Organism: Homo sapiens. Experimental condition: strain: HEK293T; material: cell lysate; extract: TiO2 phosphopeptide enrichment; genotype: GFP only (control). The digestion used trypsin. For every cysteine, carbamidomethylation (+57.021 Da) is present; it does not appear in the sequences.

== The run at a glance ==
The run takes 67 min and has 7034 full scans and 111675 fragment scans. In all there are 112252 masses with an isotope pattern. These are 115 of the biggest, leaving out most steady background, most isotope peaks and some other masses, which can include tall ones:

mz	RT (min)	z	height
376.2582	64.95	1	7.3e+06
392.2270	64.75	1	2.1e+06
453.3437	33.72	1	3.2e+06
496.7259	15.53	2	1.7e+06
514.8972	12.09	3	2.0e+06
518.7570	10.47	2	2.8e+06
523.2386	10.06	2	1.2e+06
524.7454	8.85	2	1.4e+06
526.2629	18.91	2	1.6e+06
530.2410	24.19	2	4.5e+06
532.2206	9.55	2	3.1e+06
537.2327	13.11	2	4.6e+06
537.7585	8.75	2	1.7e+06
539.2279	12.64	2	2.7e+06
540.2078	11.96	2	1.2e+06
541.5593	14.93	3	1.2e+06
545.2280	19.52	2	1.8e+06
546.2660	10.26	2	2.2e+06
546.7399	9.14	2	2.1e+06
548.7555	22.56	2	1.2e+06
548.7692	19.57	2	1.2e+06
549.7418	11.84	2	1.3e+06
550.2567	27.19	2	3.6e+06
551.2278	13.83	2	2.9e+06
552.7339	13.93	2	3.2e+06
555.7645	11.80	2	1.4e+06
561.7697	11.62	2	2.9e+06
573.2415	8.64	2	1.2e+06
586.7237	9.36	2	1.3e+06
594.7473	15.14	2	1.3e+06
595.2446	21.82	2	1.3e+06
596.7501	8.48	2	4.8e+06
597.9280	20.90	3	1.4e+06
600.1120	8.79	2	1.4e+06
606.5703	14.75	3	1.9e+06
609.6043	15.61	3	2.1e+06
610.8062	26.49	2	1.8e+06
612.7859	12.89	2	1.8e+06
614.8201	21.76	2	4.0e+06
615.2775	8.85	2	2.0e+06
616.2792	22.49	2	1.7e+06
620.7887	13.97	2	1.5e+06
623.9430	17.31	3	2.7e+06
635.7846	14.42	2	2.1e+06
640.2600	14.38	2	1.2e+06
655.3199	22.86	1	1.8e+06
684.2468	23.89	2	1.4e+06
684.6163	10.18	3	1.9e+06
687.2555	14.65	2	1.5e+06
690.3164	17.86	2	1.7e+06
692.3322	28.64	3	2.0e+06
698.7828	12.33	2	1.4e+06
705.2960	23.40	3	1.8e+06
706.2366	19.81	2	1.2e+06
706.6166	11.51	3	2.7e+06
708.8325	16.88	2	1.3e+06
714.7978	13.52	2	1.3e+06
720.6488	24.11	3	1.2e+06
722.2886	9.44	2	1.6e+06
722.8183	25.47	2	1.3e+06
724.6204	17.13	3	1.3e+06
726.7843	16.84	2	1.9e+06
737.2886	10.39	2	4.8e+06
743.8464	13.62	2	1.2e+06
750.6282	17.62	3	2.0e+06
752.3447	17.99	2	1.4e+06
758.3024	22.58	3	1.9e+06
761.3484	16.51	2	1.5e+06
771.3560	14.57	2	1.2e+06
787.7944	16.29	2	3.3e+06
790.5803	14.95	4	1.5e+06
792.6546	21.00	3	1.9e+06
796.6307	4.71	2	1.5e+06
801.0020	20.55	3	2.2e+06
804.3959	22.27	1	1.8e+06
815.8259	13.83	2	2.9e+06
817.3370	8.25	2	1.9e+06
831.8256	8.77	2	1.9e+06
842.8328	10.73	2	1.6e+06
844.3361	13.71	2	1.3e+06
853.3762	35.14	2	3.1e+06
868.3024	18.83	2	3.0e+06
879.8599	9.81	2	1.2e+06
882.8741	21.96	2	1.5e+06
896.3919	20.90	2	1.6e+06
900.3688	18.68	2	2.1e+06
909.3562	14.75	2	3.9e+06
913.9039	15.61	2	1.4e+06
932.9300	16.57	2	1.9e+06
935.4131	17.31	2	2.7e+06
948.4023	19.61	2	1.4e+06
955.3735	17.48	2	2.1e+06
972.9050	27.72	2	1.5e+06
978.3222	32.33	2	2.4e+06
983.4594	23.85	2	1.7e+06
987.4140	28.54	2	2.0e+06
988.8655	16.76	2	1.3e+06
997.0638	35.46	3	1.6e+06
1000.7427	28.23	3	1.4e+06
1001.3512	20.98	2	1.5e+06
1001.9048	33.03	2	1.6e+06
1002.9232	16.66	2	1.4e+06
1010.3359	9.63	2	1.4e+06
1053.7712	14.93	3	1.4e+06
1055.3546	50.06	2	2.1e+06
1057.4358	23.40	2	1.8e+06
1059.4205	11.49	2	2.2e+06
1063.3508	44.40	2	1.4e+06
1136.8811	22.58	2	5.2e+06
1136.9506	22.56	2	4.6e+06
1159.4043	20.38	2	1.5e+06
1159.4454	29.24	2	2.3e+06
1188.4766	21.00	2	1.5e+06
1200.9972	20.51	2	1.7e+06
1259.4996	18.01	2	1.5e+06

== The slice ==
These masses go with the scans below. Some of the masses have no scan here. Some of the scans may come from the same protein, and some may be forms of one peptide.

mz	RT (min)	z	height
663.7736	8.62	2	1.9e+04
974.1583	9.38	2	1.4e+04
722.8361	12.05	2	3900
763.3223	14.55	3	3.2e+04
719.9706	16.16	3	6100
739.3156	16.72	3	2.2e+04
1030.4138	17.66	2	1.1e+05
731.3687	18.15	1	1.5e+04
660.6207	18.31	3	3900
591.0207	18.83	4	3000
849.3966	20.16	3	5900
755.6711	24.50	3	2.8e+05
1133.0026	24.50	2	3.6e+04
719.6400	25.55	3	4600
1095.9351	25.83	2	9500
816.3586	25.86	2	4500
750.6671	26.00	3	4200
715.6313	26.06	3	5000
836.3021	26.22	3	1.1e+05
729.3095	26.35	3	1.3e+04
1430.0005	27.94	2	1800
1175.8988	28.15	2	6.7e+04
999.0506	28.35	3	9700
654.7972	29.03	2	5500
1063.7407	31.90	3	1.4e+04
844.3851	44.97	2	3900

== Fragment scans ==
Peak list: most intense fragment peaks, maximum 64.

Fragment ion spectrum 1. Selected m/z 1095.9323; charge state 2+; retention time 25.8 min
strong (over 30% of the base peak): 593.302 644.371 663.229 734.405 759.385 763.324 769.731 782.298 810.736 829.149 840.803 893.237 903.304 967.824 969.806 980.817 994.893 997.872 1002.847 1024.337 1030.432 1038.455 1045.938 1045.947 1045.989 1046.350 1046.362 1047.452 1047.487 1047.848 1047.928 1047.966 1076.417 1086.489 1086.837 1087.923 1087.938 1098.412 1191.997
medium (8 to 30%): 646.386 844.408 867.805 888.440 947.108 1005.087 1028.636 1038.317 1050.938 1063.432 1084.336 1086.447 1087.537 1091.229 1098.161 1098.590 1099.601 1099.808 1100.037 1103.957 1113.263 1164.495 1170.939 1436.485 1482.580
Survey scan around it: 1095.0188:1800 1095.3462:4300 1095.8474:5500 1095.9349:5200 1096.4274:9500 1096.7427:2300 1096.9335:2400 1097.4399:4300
Ion assignments:
644.371,y5
759.385,y6
888.440,y7
763.324,b7
Rank 1: KTSSDDES[+79.9663]EEDEDDLLQR
Confidence: weak
Also possible: KTSS[+79.9663]DDESEEDEDDLLQR [very weak]
Protein: U3 small nucleolar RNA-associated protein 18 homolog (UTP18, Q9Y5J1), if the peptide is right

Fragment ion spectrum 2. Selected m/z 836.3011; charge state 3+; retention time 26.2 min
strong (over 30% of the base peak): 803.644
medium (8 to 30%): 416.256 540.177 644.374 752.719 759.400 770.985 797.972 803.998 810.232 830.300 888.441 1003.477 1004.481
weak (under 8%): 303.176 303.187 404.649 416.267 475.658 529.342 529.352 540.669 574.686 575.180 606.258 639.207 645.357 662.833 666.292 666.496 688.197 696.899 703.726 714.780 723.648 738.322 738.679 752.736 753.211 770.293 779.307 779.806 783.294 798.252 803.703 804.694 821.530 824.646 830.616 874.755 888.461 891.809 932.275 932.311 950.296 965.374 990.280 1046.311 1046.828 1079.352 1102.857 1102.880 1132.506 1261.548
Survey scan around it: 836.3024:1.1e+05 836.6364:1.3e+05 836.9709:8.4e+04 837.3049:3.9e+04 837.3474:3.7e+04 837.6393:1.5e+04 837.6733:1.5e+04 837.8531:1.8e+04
Ion assignments:
303.176,y2
416.267,y3
529.342,y4
644.374,y5
759.400,y6
888.441,y7
1003.477,y8
1132.506,y9
1261.548,y10
714.780,y11²⁺
779.307,y12²⁺
950.296,b7
475.658,b7²⁺
1079.352,b8
540.177,b8²⁺
688.197,b10²⁺
752.719,b11²⁺
810.232,b12²⁺
874.755,b13²⁺
932.275,b14²⁺
1046.311,b16²⁺
1102.857,b17²⁺
770.293,y12-H2O²⁺
574.686,b9-H3PO4²⁺
639.207,b10-H3PO4²⁺
703.726,b11-H3PO4²⁺
803.644,precursor-H3PO4³⁺
830.300,precursor-H2O³⁺
830.616,precursor-NH3³⁺
779.806,y12²⁺ iso1
1004.481,y8 iso1
Rank 1: RKTS[+79.9663]S[+79.9663]DDES[+79.9663]EEDEDDLLQR
Confidence: weak
Also possible: RKT[+79.9663]SS[+79.9663]DDES[+79.9663]EEDEDDLLQR [very weak]; RKT[+79.9663]S[+79.9663]SDDES[+79.9663]EEDEDDLLQR [very weak]
Protein: U3 small nucleolar RNA-associated protein 18 homolog (UTP18, Q9Y5J1)

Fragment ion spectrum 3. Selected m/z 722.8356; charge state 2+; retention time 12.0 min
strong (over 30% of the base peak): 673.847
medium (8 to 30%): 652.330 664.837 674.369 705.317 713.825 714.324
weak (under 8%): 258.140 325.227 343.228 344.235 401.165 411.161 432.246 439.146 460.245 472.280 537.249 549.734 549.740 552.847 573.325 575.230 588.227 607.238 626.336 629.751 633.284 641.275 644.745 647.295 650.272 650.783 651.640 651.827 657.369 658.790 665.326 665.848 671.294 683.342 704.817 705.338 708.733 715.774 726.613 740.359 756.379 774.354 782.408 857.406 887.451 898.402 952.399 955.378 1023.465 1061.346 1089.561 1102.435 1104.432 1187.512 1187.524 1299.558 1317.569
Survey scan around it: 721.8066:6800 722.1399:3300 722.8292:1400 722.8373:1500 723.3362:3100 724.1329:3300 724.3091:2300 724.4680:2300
Ion assignments:
343.228,y3
472.280,y4
573.325,y5
898.402,y8
1187.524,y11
658.790,y12²⁺
460.245,b4
705.338,b7
1102.435,b10
325.227,y3-H2O
887.451,y9-H3PO4
1089.561,y11-H3PO4
1299.558,y12-NH3
650.272,y12-NH3²⁺
774.354,b8-H3PO4
955.378,b9-H2O
641.275,b12-NH3²⁺
432.246,a4
673.847,precursor-H3PO4²⁺
713.825,precursor-H2O²⁺
714.324,precursor-NH3²⁺
Rank 1: KETTSGTS[+79.9663]TEPVK
Confidence: moderate
Also possible: KETTSGT[+79.9663]STEPVK [very weak]
Protein: Cyclin-dependent kinase 12 (CDK12, Q9NYV4)

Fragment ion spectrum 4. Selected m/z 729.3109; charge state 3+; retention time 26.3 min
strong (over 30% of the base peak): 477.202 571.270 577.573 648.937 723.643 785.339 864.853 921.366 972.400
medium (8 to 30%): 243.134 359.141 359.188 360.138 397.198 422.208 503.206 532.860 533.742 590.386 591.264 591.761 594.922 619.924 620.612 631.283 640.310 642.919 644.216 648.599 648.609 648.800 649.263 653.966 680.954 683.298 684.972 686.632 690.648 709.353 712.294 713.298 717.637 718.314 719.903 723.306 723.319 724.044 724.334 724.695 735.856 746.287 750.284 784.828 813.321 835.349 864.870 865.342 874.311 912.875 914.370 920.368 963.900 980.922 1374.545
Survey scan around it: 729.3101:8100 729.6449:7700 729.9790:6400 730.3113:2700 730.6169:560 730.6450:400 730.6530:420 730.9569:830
Ion assignments:
359.188,y3
571.270,y5
477.202,y8²⁺
533.742,y9²⁺
591.264,y10²⁺
784.828,y13²⁺
864.853,y14²⁺
972.400,y16²⁺
648.599,y16³⁺
243.134,b2
914.370,b15²⁺
735.856,y13-H3PO4²⁺
920.368,y15-NH3²⁺
963.900,y16-NH3²⁺
874.311,b7-H2O
723.306,precursor-H2O³⁺
723.643,precursor-NH3³⁺
591.761,y10²⁺ iso1
Rank 1: ELSQCNCIDLSKS[+79.9663]PDPDK
Confidence: moderate
Also possible: ELSQCNCIDLS[+79.9663]KSPDPDK [very weak]
Protein: Terminal uridylyltransferase 4 (TUT4, Q5TAX3)

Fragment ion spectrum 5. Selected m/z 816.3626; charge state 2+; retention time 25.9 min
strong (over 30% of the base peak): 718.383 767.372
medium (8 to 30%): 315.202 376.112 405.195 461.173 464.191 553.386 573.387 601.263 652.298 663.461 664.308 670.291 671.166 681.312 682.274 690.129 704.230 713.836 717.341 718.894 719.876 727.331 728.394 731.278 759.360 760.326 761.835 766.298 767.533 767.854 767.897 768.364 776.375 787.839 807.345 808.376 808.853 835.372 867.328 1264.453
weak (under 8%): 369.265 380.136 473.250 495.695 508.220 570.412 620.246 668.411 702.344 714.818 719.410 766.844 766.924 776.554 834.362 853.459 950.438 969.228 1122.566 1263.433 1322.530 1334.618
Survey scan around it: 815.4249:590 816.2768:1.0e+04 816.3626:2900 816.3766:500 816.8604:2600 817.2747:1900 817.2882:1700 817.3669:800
Ion assignments:
315.202,y3
682.274,y6
1263.433,y11
369.265,b3
553.386,b5
668.411,b6
950.438,b8
464.191,y4-H2O
767.372,precursor-H3PO4²⁺
807.345,precursor-H2O²⁺
Rank 1: RVIAIDS[+79.9663]DAES[+79.9663]PAK
Confidence: strong
Also possible: nothing close
Protein: Retinoblastoma-like protein 1 (RBL1, P28749)

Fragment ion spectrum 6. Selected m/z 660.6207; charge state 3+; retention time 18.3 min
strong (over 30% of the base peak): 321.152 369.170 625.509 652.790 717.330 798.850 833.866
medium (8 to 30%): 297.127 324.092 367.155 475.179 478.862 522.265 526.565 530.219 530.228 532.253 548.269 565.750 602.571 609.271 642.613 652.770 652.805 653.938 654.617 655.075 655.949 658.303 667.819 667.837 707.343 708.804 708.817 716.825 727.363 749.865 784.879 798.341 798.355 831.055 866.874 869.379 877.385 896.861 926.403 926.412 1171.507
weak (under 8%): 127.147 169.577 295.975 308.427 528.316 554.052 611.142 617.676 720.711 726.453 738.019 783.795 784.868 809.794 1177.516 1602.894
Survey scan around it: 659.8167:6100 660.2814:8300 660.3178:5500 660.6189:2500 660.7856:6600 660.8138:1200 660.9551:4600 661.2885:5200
Ion assignments:
522.265,y4
565.750,y9²⁺
609.271,y10²⁺
652.790,y11²⁺
716.825,y12²⁺
798.341,y13²⁺
833.866,y14²⁺
877.385,y15²⁺
667.819,y12-H3PO4²⁺
784.879,y14-H3PO4²⁺
367.155,b4-H2O
530.228,b5-H2O
1177.516,b11-NH3
654.617,precursor-H2O³⁺
717.330,y12²⁺ iso1
Rank 1: EPSAYQSSTRSPS[+79.9663]PYSR
Confidence: weak
Also possible: EPSAYQSSTRS[+79.9663]PSPYSR [very weak]
Protein: Cyclin-dependent kinase 12 (CDK12, Q9NYV4)

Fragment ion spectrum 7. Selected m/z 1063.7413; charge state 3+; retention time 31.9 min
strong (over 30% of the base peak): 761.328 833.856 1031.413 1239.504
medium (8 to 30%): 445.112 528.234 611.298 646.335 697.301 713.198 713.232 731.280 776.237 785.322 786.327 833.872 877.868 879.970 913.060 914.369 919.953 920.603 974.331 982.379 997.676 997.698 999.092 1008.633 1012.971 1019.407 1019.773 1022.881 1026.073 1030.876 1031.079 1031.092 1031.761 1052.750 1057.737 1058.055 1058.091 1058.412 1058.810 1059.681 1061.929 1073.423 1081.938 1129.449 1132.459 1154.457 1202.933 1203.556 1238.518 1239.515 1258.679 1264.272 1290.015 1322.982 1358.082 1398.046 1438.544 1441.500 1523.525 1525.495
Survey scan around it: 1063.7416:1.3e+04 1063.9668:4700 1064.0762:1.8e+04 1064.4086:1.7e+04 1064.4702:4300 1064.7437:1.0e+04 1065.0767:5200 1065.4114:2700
Ion assignments:
785.322,y6
914.369,y7
1129.449,y10
833.856,y15²⁺
713.232,b6
1523.525,b13
974.331,b17²⁺
1030.876,b18²⁺
1202.933,b22²⁺
982.379,y17-NH3²⁺
528.234,b5-H3PO4
1031.079,precursor-H3PO4³⁺
1057.737,precursor-H2O³⁺
1058.055,precursor-NH3³⁺
Rank 1: S[+79.9663]IDTESQGSSHFS[+79.9663]PPDDIGSAESNCNYK
Confidence: very weak
Also possible: SIDTESQGS[+79.9663]SHFS[+79.9663]PPDDIGSAESNCNYK [very weak]; SIDTESQGSS[+79.9663]HFS[+79.9663]PPDDIGSAESNCNYK [very weak]; S[+79.9663]IDTESQGS[+79.9663]SHFSPPDDIGSAESNCNYK [very weak]
Protein: Microfibril-associated glycoprotein 3 (MFAP3, P55082), if the peptide is right

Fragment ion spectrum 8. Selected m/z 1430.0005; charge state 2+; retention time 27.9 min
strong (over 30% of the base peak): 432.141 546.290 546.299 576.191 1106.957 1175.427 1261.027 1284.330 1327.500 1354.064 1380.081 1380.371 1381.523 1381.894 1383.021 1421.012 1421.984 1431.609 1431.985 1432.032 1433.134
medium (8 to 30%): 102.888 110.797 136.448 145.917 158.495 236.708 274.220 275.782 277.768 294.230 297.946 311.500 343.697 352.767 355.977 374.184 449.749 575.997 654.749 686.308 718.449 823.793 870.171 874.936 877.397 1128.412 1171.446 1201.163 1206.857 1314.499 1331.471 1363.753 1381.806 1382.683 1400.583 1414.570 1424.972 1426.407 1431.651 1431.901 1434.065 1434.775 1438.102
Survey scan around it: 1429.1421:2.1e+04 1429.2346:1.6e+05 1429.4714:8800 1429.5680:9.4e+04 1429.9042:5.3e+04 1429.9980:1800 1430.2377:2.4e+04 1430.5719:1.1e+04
Ion assignments:
546.290,y4
877.397,y7
1421.012,precursor-H2O²⁺
Rank 1: S[+79.9663]GSNDDSDIDIQEDDES[+79.9663]DSELEER
Confidence: very weak
Also possible: SGSNDDS[+79.9663]DIDIQEDDES[+79.9663]DSELEER [very weak]; SGSNDDSDIDIQEDDES[+79.9663]DS[+79.9663]ELEER [very weak]
Protein: Clusterin-associated protein 1 (CLUAP1, Q96AJ1), if the peptide is right

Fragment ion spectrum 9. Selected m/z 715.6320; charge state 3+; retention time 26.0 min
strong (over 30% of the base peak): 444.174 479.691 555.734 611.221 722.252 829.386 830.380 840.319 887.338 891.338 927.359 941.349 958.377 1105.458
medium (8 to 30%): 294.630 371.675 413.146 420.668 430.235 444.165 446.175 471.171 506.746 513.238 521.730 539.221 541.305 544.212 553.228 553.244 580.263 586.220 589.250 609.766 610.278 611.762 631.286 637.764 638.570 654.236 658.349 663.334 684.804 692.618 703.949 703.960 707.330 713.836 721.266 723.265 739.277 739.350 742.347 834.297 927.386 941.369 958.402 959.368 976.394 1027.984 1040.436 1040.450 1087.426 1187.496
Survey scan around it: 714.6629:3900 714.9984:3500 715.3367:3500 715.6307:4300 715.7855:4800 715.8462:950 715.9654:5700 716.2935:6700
Ion assignments:
611.221,y5
739.277,y6
840.319,y7
420.668,y7²⁺
927.359,y8
1040.436,y9
1187.496,y10
887.338,b8
958.377,b9
1105.458,b10
513.238,y5-H3PO4
721.266,y6-H2O
722.252,y6-NH3
742.347,y7-H3PO4
371.675,y7-H3PO4²⁺
829.386,y8-H3PO4
684.804,y12-H2O²⁺
654.236,b6-H2O
941.349,b9-NH3
1087.426,b10-H2O
Rank 1: QPEDDSSQAFISTQN[+0.9840]GS[+79.9663]PR
Confidence: weak
Also possible: nothing close
Protein: Membrane-associated guanylate kinase, WW and PDZ domain-containing protein 3 (MAGI3, Q5TCQ9), if the peptide is right

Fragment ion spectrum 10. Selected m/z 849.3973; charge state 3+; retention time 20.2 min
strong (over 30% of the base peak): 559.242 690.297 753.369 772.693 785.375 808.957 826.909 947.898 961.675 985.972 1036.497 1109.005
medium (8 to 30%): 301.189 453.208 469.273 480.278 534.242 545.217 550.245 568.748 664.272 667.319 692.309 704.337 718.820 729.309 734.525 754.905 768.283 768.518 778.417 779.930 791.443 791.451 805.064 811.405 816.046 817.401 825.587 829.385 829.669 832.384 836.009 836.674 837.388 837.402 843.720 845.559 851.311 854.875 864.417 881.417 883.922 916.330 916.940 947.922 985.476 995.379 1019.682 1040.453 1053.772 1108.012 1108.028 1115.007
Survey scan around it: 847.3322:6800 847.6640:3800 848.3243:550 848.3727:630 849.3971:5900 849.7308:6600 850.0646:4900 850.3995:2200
Ion assignments:
301.189,y3
469.273,y5
791.443,y8
480.278,y10²⁺
826.909,y16²⁺
985.476,y19²⁺
1108.012,y22²⁺
664.272,b7
667.319,b13²⁺
559.242,b6-H2O
829.385,b17-H3PO4²⁺
843.720,precursor-NH3³⁺
985.972,y19²⁺ iso1
Rank 1: ETTSGTSTEPVKN[+0.9840]SS[+79.9663]PAPPQPAPGK
Confidence: very weak
Also possible: nothing close
Protein: Cyclin-dependent kinase 12 (CDK12, Q9NYV4), if the peptide is right

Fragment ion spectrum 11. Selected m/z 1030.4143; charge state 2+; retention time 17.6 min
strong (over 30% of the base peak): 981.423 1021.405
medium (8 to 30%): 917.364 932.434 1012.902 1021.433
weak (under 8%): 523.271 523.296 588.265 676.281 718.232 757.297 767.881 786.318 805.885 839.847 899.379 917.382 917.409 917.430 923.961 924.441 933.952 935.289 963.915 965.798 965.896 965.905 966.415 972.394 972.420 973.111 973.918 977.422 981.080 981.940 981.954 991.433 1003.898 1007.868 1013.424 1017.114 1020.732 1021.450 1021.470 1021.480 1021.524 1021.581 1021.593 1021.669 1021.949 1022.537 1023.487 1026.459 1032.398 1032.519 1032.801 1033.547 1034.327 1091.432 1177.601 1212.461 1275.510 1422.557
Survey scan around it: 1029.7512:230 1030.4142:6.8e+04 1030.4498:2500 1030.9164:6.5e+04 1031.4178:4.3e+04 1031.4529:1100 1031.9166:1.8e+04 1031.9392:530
Ion assignments:
786.318,y6
917.364,y15²⁺
965.896,y16²⁺
1032.519,y9-H3PO4
981.423,precursor-H3PO4²⁺
1021.405,precursor-H2O²⁺
Rank 1: EPS[+79.9663]AYQSSTRSPS[+79.9663]PYSR
Confidence: very weak
Also possible: EPS[+79.9663]AYQSSTRSPSPYS[+79.9663]R [very weak]; EPSAYQSSTRS[+79.9663]PS[+79.9663]PYSR [very weak]; EPSAYQS[+79.9663]STRSPS[+79.9663]PYSR [very weak]
Protein: Cyclin-dependent kinase 12 (CDK12, Q9NYV4), if the peptide is right

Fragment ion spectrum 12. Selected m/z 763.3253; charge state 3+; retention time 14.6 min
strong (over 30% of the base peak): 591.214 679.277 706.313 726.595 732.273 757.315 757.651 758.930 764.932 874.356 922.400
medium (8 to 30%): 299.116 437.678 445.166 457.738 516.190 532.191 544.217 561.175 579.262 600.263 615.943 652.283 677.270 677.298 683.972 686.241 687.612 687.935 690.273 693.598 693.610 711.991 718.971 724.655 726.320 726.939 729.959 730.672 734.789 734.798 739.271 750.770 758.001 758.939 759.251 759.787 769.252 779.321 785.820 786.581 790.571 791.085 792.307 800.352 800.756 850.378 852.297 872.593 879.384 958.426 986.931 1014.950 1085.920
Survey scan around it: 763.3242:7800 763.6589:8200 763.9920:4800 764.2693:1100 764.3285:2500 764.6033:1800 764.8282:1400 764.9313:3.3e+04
Ion assignments:
679.277,y13²⁺
850.378,y16²⁺
922.400,y18²⁺
1014.950,y21²⁺
445.166,b6
532.191,b7
690.273,b9
734.798,y14-NH3²⁺
730.672,precursor-H3PO4³⁺
757.315,precursor-H2O³⁺
757.651,precursor-NH3³⁺
Rank 1: DGSGGASGTLQPSSGGGSSNS[+79.9663]RER
Confidence: very weak
Also possible: DGSGGASGTLQPSSGGGSS[+79.9663]NSRER [very weak]; DGSGGASGTLQPSSGGGS[+79.9663]SNSRER [very weak]; DGSGGASGTLQPSS[+79.9663]GGGSSNSRER [very weak]
Protein: Cyclin-dependent kinase 12 (CDK12, Q9NYV4), if the peptide is right

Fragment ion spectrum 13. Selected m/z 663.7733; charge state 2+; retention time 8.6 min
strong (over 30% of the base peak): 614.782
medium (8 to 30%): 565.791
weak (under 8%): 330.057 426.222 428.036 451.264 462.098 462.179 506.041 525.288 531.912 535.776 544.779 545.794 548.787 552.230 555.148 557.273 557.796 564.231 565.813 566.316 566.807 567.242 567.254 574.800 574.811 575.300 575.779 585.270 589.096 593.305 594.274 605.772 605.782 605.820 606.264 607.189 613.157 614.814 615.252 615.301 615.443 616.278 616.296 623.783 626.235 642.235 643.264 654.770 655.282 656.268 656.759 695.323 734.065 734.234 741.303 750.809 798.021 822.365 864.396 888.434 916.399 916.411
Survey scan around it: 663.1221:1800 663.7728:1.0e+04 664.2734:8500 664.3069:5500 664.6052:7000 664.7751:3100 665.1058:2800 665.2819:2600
Ion assignments:
593.305,y5
916.399,y7
567.242,b4
734.234,b5
575.300,y5-H2O
614.782,precursor-H3PO4²⁺
654.770,precursor-H2O²⁺
Rank 1: S[+79.9663]RSRS[+79.9663]PAYSR
Confidence: weak
Also possible: SRS[+79.9663]RS[+79.9663]PAYSR [very weak]
Protein: Cyclin-dependent kinase 12 (CDK12, Q9NYV4), if the peptide is right

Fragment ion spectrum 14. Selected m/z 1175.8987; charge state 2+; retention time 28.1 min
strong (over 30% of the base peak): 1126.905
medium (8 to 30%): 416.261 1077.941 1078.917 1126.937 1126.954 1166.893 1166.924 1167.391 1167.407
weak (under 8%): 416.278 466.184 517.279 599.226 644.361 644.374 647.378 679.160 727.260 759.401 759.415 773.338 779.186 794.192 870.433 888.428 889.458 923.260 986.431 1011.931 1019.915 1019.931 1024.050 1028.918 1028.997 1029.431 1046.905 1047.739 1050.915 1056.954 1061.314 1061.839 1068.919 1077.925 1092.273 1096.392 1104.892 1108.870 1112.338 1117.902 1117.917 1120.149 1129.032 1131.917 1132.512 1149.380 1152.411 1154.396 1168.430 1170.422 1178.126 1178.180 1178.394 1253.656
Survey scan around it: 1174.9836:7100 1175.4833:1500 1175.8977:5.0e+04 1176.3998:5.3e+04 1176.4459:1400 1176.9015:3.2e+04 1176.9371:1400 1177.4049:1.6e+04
Ion assignments:
416.261,y3
644.374,y5
759.401,y6
888.428,y7
1132.512,y9
1061.314,y16²⁺
794.192,b6
923.260,b7
870.433,y7-H2O
986.431,y8-NH3
1126.905,precursor-H3PO4²⁺
1166.893,precursor-H2O²⁺
1167.391,precursor-NH3²⁺
Rank 1: KTS[+79.9663]S[+79.9663]DDES[+79.9663]EEDEDDLLQR
Confidence: weak
Also possible: KT[+79.9663]SS[+79.9663]DDES[+79.9663]EEDEDDLLQR [very weak]; KT[+79.9663]S[+79.9663]SDDES[+79.9663]EEDEDDLLQR [very weak]
Protein: U3 small nucleolar RNA-associated protein 18 homolog (UTP18, Q9Y5J1), if the peptide is right

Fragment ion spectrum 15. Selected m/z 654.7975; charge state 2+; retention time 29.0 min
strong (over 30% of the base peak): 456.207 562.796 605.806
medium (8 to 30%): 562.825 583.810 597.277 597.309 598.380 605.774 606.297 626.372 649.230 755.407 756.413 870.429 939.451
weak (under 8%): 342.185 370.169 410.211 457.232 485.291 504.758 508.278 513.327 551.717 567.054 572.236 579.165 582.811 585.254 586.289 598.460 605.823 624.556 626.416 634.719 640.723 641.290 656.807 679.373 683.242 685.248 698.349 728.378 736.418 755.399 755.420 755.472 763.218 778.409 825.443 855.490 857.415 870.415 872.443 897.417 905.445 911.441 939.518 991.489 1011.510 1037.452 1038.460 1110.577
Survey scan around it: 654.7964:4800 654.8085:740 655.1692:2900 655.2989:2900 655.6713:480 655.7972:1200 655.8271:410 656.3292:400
Ion assignments: no ion series assigned
Rank 1: unidentified

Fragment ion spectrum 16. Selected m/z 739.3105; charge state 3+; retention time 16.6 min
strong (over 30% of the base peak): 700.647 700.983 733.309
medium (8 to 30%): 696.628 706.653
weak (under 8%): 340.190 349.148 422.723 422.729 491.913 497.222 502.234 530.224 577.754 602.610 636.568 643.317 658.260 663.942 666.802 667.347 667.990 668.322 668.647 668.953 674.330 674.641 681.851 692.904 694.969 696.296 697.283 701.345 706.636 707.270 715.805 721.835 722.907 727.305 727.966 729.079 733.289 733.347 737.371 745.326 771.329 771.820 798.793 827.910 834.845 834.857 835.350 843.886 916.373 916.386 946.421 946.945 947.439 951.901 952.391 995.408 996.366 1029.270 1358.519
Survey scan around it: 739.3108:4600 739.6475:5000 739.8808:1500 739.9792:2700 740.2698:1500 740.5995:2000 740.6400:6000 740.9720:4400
Ion assignments:
727.305,y11²⁺
834.845,y13²⁺
916.386,y14²⁺
951.901,y15²⁺
995.408,y16²⁺
696.296,y17³⁺
422.723,y7-H3PO4²⁺
721.835,y12-H3PO4²⁺
946.421,y16-H3PO4²⁺
530.224,b5-H2O
745.326,b7-H2O
706.653,precursor-H3PO4³⁺
733.309,precursor-H2O³⁺
696.628,y17³⁺ iso1
Rank 1: EPSAYQSSTRS[+79.9663]PS[+79.9663]PYSRR
Confidence: very weak
Also possible: EPSAYQSSTRS[+79.9663]PSPYS[+79.9663]RR [very weak]; EPSAYQSS[+79.9663]TRSPS[+79.9663]PYSRR [very weak]; EPSAYQSSTRSPS[+79.9663]PYS[+79.9663]RR [very weak]
Protein: Cyclin-dependent kinase 12 (CDK12, Q9NYV4), if the peptide is right

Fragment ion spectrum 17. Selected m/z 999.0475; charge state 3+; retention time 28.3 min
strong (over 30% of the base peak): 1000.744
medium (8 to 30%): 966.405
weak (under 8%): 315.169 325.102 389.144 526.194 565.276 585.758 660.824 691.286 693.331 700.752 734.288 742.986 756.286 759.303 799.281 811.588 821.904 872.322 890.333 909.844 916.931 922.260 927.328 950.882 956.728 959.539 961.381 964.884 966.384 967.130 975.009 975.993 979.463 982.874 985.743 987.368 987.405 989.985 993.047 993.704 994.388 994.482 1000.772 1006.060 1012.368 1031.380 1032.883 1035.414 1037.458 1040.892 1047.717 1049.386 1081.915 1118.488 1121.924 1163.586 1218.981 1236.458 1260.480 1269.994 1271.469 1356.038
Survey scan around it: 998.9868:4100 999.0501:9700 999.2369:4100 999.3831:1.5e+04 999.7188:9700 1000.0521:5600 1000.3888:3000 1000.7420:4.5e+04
Ion assignments:
526.194,y4
734.288,y12²⁺
1031.380,y18²⁺
1260.480,y22²⁺
389.144,b3
700.752,b12²⁺
1356.038,y25-H3PO4²⁺
759.303,b15-H3PO4²⁺
799.281,b15-H2O²⁺
966.384,precursor-H3PO4³⁺
993.047,precursor-H2O³⁺
Rank 1: WSDSSKQDDS[+79.9663]PSGASYGQDYDLS[+79.9663]PSR
Confidence: weak
Also possible: WSDSSKQDDS[+79.9663]PSGASYGQDYDLSPS[+79.9663]R [very weak]; WSDSS[+79.9663]KQDDSPSGASYGQDYDLS[+79.9663]PSR [very weak]; WSDSSKQDDSPSGAS[+79.9663]YGQDYDLS[+79.9663]PSR [very weak]
Protein: Cyclin-dependent kinase 12 (CDK12, Q9NYV4), if the peptide is right

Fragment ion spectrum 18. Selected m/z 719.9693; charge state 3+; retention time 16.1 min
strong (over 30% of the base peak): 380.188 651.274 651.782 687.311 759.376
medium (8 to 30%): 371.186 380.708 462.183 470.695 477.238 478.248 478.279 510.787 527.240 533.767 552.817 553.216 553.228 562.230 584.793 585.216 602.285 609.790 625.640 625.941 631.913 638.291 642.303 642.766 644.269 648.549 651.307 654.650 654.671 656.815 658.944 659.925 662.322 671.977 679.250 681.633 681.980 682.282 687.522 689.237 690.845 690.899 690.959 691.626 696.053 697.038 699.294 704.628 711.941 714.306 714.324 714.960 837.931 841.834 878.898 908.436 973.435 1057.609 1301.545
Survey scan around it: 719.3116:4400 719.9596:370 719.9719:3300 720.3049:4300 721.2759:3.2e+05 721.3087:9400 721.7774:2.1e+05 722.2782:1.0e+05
Ion assignments:
477.238,y4
662.322,y6
759.376,y7
380.188,y7²⁺
470.695,y8²⁺
527.240,y9²⁺
553.216,b10²⁺
371.186,y7-H2O²⁺
462.183,y8-NH3²⁺
478.248,y9-H3PO4²⁺
1301.545,b12-H3PO4
651.274,b12-H3PO4²⁺
687.311,precursor-H3PO4³⁺
Rank 1: S[+79.9663]PPREGSQGELT[+79.9663]PANSQSR
Confidence: moderate
Also possible: SPPREGS[+79.9663]QGELT[+79.9663]PANSQSR [very weak]
Protein: COP9 signalosome complex subunit 1 (GPS1, Q13098)

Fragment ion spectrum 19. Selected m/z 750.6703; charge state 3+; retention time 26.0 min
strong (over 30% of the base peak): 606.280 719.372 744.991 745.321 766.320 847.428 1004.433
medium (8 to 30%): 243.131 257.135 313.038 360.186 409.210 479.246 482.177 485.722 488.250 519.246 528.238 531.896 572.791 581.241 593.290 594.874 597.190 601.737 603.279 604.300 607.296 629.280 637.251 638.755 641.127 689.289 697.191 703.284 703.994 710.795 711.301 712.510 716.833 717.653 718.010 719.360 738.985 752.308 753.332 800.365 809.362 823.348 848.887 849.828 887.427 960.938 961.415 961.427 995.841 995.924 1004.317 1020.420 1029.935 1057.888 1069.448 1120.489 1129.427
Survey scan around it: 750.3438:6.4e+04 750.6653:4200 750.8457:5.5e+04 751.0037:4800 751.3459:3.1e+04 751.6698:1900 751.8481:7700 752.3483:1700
Ion assignments:
519.246,y4
606.280,y5
719.372,y6
360.186,y6²⁺
847.428,y7
488.250,y8²⁺
716.833,y12²⁺
1004.433,y17²⁺
243.131,b2
766.320,b13²⁺
479.246,y8-H2O²⁺
995.924,y17-NH3²⁺
409.210,b8-H3PO4²⁺
1029.935,b18-NH3²⁺
718.010,precursor-H3PO4³⁺
744.991,precursor-NH3³⁺
745.321,precursor-NH3³⁺ iso1
Rank 1: LESAIHS[+79.9663]PMNDQQISQESR
Confidence: strong
Also possible: LES[+79.9663]AIHSPMNDQQISQESR [very weak]
Protein: Retroelement silencing factor 1 (RESF1, Q9HCM1)

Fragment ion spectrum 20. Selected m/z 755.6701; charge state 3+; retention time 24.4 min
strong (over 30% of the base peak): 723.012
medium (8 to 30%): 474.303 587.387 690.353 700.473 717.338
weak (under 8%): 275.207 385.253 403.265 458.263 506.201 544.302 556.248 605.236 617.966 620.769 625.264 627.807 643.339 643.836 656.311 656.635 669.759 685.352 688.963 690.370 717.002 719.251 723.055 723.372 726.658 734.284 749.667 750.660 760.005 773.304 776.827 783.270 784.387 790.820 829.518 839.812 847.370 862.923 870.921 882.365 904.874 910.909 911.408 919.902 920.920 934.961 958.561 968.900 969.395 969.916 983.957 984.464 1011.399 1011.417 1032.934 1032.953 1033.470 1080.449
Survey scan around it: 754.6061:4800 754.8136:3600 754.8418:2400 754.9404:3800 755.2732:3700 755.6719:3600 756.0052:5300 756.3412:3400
Ion assignments:
275.207,y2
403.265,y3
474.303,y4
587.387,y5
700.473,y6
829.518,y7
958.561,y8
544.302,y9²⁺
627.807,y10²⁺
968.900,y15²⁺
1032.934,y16²⁺
688.963,y16³⁺
726.658,y17³⁺
458.263,b4
625.264,b5
882.365,b7
1011.399,b8
506.201,b8²⁺
783.270,b12²⁺
839.812,b13²⁺
643.339,y11-H3PO4²⁺
919.902,y15-H3PO4²⁺
983.957,y16-H3PO4²⁺
784.387,b7-H3PO4
605.236,b10-H3PO4²⁺
669.759,b11-H3PO4²⁺
734.284,b12-H3PO4²⁺
790.820,b13-H3PO4²⁺
847.370,b14-H3PO4²⁺
723.012,precursor-H3PO4³⁺
749.667,precursor-H2O³⁺
984.464,y16-H3PO4²⁺ iso1
Rank 1: SLKES[+79.9663]EQES[+79.9663]EEEILAQKK
Confidence: very strong
Also possible: nothing close
Protein: HIRA-interacting protein 3 (HIRIP3, Q9BW71)

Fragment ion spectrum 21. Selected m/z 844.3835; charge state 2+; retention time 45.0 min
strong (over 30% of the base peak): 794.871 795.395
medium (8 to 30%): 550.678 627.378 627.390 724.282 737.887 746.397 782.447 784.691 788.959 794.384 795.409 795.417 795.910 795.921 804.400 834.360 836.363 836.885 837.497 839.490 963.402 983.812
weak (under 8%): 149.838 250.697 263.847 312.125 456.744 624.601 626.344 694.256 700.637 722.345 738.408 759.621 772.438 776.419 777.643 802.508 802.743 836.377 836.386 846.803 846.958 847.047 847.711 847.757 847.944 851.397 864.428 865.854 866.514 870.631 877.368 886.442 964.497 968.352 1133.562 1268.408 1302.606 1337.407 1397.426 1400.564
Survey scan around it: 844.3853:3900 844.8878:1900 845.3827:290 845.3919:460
Ion assignments:
627.378,y5
794.384,y6
851.397,y7
964.497,y8
724.282,b5
1400.564,b11
834.360,y7-NH3
866.514,y8-H3PO4
737.887,y12-H3PO4²⁺
877.368,b7-NH3
963.402,b8-H3PO4
1302.606,b11-H3PO4
795.395,precursor-H3PO4²⁺
Rank 1: DRS[+79.9663]WVIGS[+79.9663]PEILR
Confidence: very strong
Also possible: nothing close
Protein: Microtubule-associated serine/threonine-protein kinase 2 (MAST2, Q6P0Q8)

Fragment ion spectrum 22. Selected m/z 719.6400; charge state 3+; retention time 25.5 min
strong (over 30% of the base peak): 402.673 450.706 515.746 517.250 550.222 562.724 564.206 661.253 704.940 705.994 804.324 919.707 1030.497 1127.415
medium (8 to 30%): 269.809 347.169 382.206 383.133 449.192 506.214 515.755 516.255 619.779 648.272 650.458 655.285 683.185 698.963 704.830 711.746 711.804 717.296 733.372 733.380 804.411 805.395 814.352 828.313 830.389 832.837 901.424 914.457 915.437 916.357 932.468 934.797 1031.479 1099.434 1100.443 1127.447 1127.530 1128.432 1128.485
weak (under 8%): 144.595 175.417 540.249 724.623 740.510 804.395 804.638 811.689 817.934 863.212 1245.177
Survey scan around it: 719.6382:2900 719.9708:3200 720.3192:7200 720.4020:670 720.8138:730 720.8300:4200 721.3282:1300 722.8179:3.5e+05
Ion assignments:
733.372,y6
804.395,y7
1030.497,y9
515.755,y9²⁺
711.804,y12²⁺
383.133,b3
648.272,b6
1127.415,b10
564.206,b10²⁺
517.250,y4-H2O
915.437,y8-H2O
382.206,b4-H3PO4
717.296,b7-H2O
804.324,b8-H3PO4
402.673,b8-H3PO4²⁺
516.255,y9²⁺ iso1
Rank 1: KSS[+79.9663]PPASS[+79.9663]PQPEAPTSSWR
Confidence: weak
Also possible: KS[+79.9663]SPPASS[+79.9663]PQPEAPTSSWR [very weak]; KSS[+79.9663]PPAS[+79.9663]SPQPEAPTSSWR [very weak]; KS[+79.9663]SPPAS[+79.9663]SPQPEAPTSSWR [very weak]
Protein: Isoform GRK6B of G protein-coupled receptor kinase 6 (GRK6, P43250-2)

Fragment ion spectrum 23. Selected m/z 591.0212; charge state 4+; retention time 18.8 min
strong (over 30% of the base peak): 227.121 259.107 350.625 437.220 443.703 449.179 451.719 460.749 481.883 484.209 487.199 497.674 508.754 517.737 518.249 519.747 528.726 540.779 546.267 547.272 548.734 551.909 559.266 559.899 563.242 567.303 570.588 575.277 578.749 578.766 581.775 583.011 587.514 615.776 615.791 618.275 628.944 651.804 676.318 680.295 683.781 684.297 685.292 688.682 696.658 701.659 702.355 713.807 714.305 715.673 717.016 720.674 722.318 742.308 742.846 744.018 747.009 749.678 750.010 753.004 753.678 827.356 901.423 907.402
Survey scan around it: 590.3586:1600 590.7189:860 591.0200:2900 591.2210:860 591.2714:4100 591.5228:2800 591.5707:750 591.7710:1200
Ion assignments:
547.272,y5
676.318,y6
901.423,y8
615.791,y11²⁺
575.277,y14³⁺
701.659,y18³⁺
720.674,y19³⁺
749.678,y20³⁺
259.107,b3
484.209,b5
722.318,b13-NH3²⁺
750.010,y20³⁺ iso1
Rank 1: NSGPQGPRRT[+79.9663]PTMPQEEAAEK
Confidence: weak
Also possible: NS[+79.9663]GPQGPRRTPTMPQEEAAEK [very weak]; NSGPQGPRRTPT[+79.9663]MPQEEAAEK [very weak]
Protein: a variant or close relative of Cyclin-dependent kinase 12 (CDK12, Q9NYV4)

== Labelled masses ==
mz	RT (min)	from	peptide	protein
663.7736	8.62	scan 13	S[+79.9663]RSRS[+79.9663]PAYSR (uncertain)	CDK12, if the peptide is right
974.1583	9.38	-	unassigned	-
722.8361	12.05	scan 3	KETTSGTS[+79.9663]TEPVK (site uncertain)	CDK12
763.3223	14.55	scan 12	DGSGGASGTLQPSSGGGSSNS[+79.9663]RER (only a guess)	CDK12, if the peptide is right
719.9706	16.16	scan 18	S[+79.9663]PPREGSQGELT[+79.9663]PANSQSR (site uncertain)	GPS1
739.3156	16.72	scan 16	EPSAYQSSTRS[+79.9663]PS[+79.9663]PYSRR (only a guess)	CDK12, if the peptide is right
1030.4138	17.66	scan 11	EPS[+79.9663]AYQSSTRSPS[+79.9663]PYSR (only a guess)	CDK12, if the peptide is right
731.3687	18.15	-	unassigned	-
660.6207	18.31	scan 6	EPSAYQSSTRSPS[+79.9663]PYSR (site uncertain)	CDK12
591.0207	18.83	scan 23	NSGPQGPRRT[+79.9663]PTMPQEEAAEK (site uncertain)	a variant or close relative of CDK12
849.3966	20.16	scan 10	ETTSGTSTEPVKN[+0.9840]SS[+79.9663]PAPPQPAPGK (only a guess)	CDK12, if the peptide is right
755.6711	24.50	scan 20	SLKES[+79.9663]EQES[+79.9663]EEEILAQKK	HIRIP3
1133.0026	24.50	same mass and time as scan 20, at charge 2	SLKES[+79.9663]EQES[+79.9663]EEEILAQKK	HIRIP3
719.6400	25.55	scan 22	KSS[+79.9663]PPASS[+79.9663]PQPEAPTSSWR (site uncertain)	GRK6
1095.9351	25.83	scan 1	KTSSDDES[+79.9663]EEDEDDLLQR (only a guess)	UTP18, if the peptide is right
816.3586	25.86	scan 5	RVIAIDS[+79.9663]DAES[+79.9663]PAK	RBL1
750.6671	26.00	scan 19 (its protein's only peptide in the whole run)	LESAIHS[+79.9663]PMNDQQISQESR (site uncertain)	RESF1 (rests on one peptide)
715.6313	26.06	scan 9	QPEDDSSQAFISTQN[+0.9840]GS[+79.9663]PR (only a guess)	MAGI3, if the peptide is right
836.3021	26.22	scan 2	RKTS[+79.9663]S[+79.9663]DDES[+79.9663]EEDEDDLLQR (site uncertain)	UTP18
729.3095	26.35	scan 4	ELSQCNCIDLSKS[+79.9663]PDPDK (site uncertain)	TUT4
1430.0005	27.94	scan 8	S[+79.9663]GSNDDSDIDIQEDDES[+79.9663]DSELEER (only a guess)	CLUAP1, if the peptide is right
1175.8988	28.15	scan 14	KTS[+79.9663]S[+79.9663]DDES[+79.9663]EEDEDDLLQR (only a guess)	UTP18, if the peptide is right
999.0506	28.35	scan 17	WSDSSKQDDS[+79.9663]PSGASYGQDYDLS[+79.9663]PSR (only a guess)	CDK12, if the peptide is right
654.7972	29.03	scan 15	unassigned	-
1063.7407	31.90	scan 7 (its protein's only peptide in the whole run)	S[+79.9663]IDTESQGSSHFS[+79.9663]PPDDIGSAESNCNYK (only a guess)	MFAP3, if the peptide is right (rests on one peptide)
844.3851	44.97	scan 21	DRS[+79.9663]WVIGS[+79.9663]PEILR	MAST2

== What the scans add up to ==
- Scans 3, 6 and 23: 3 peptides of Cyclin-dependent kinase 12 (CDK12, Q9NYV4) or of its close relatives. Scans 10, 11, 12, 13, 16 and 17 may belong here too.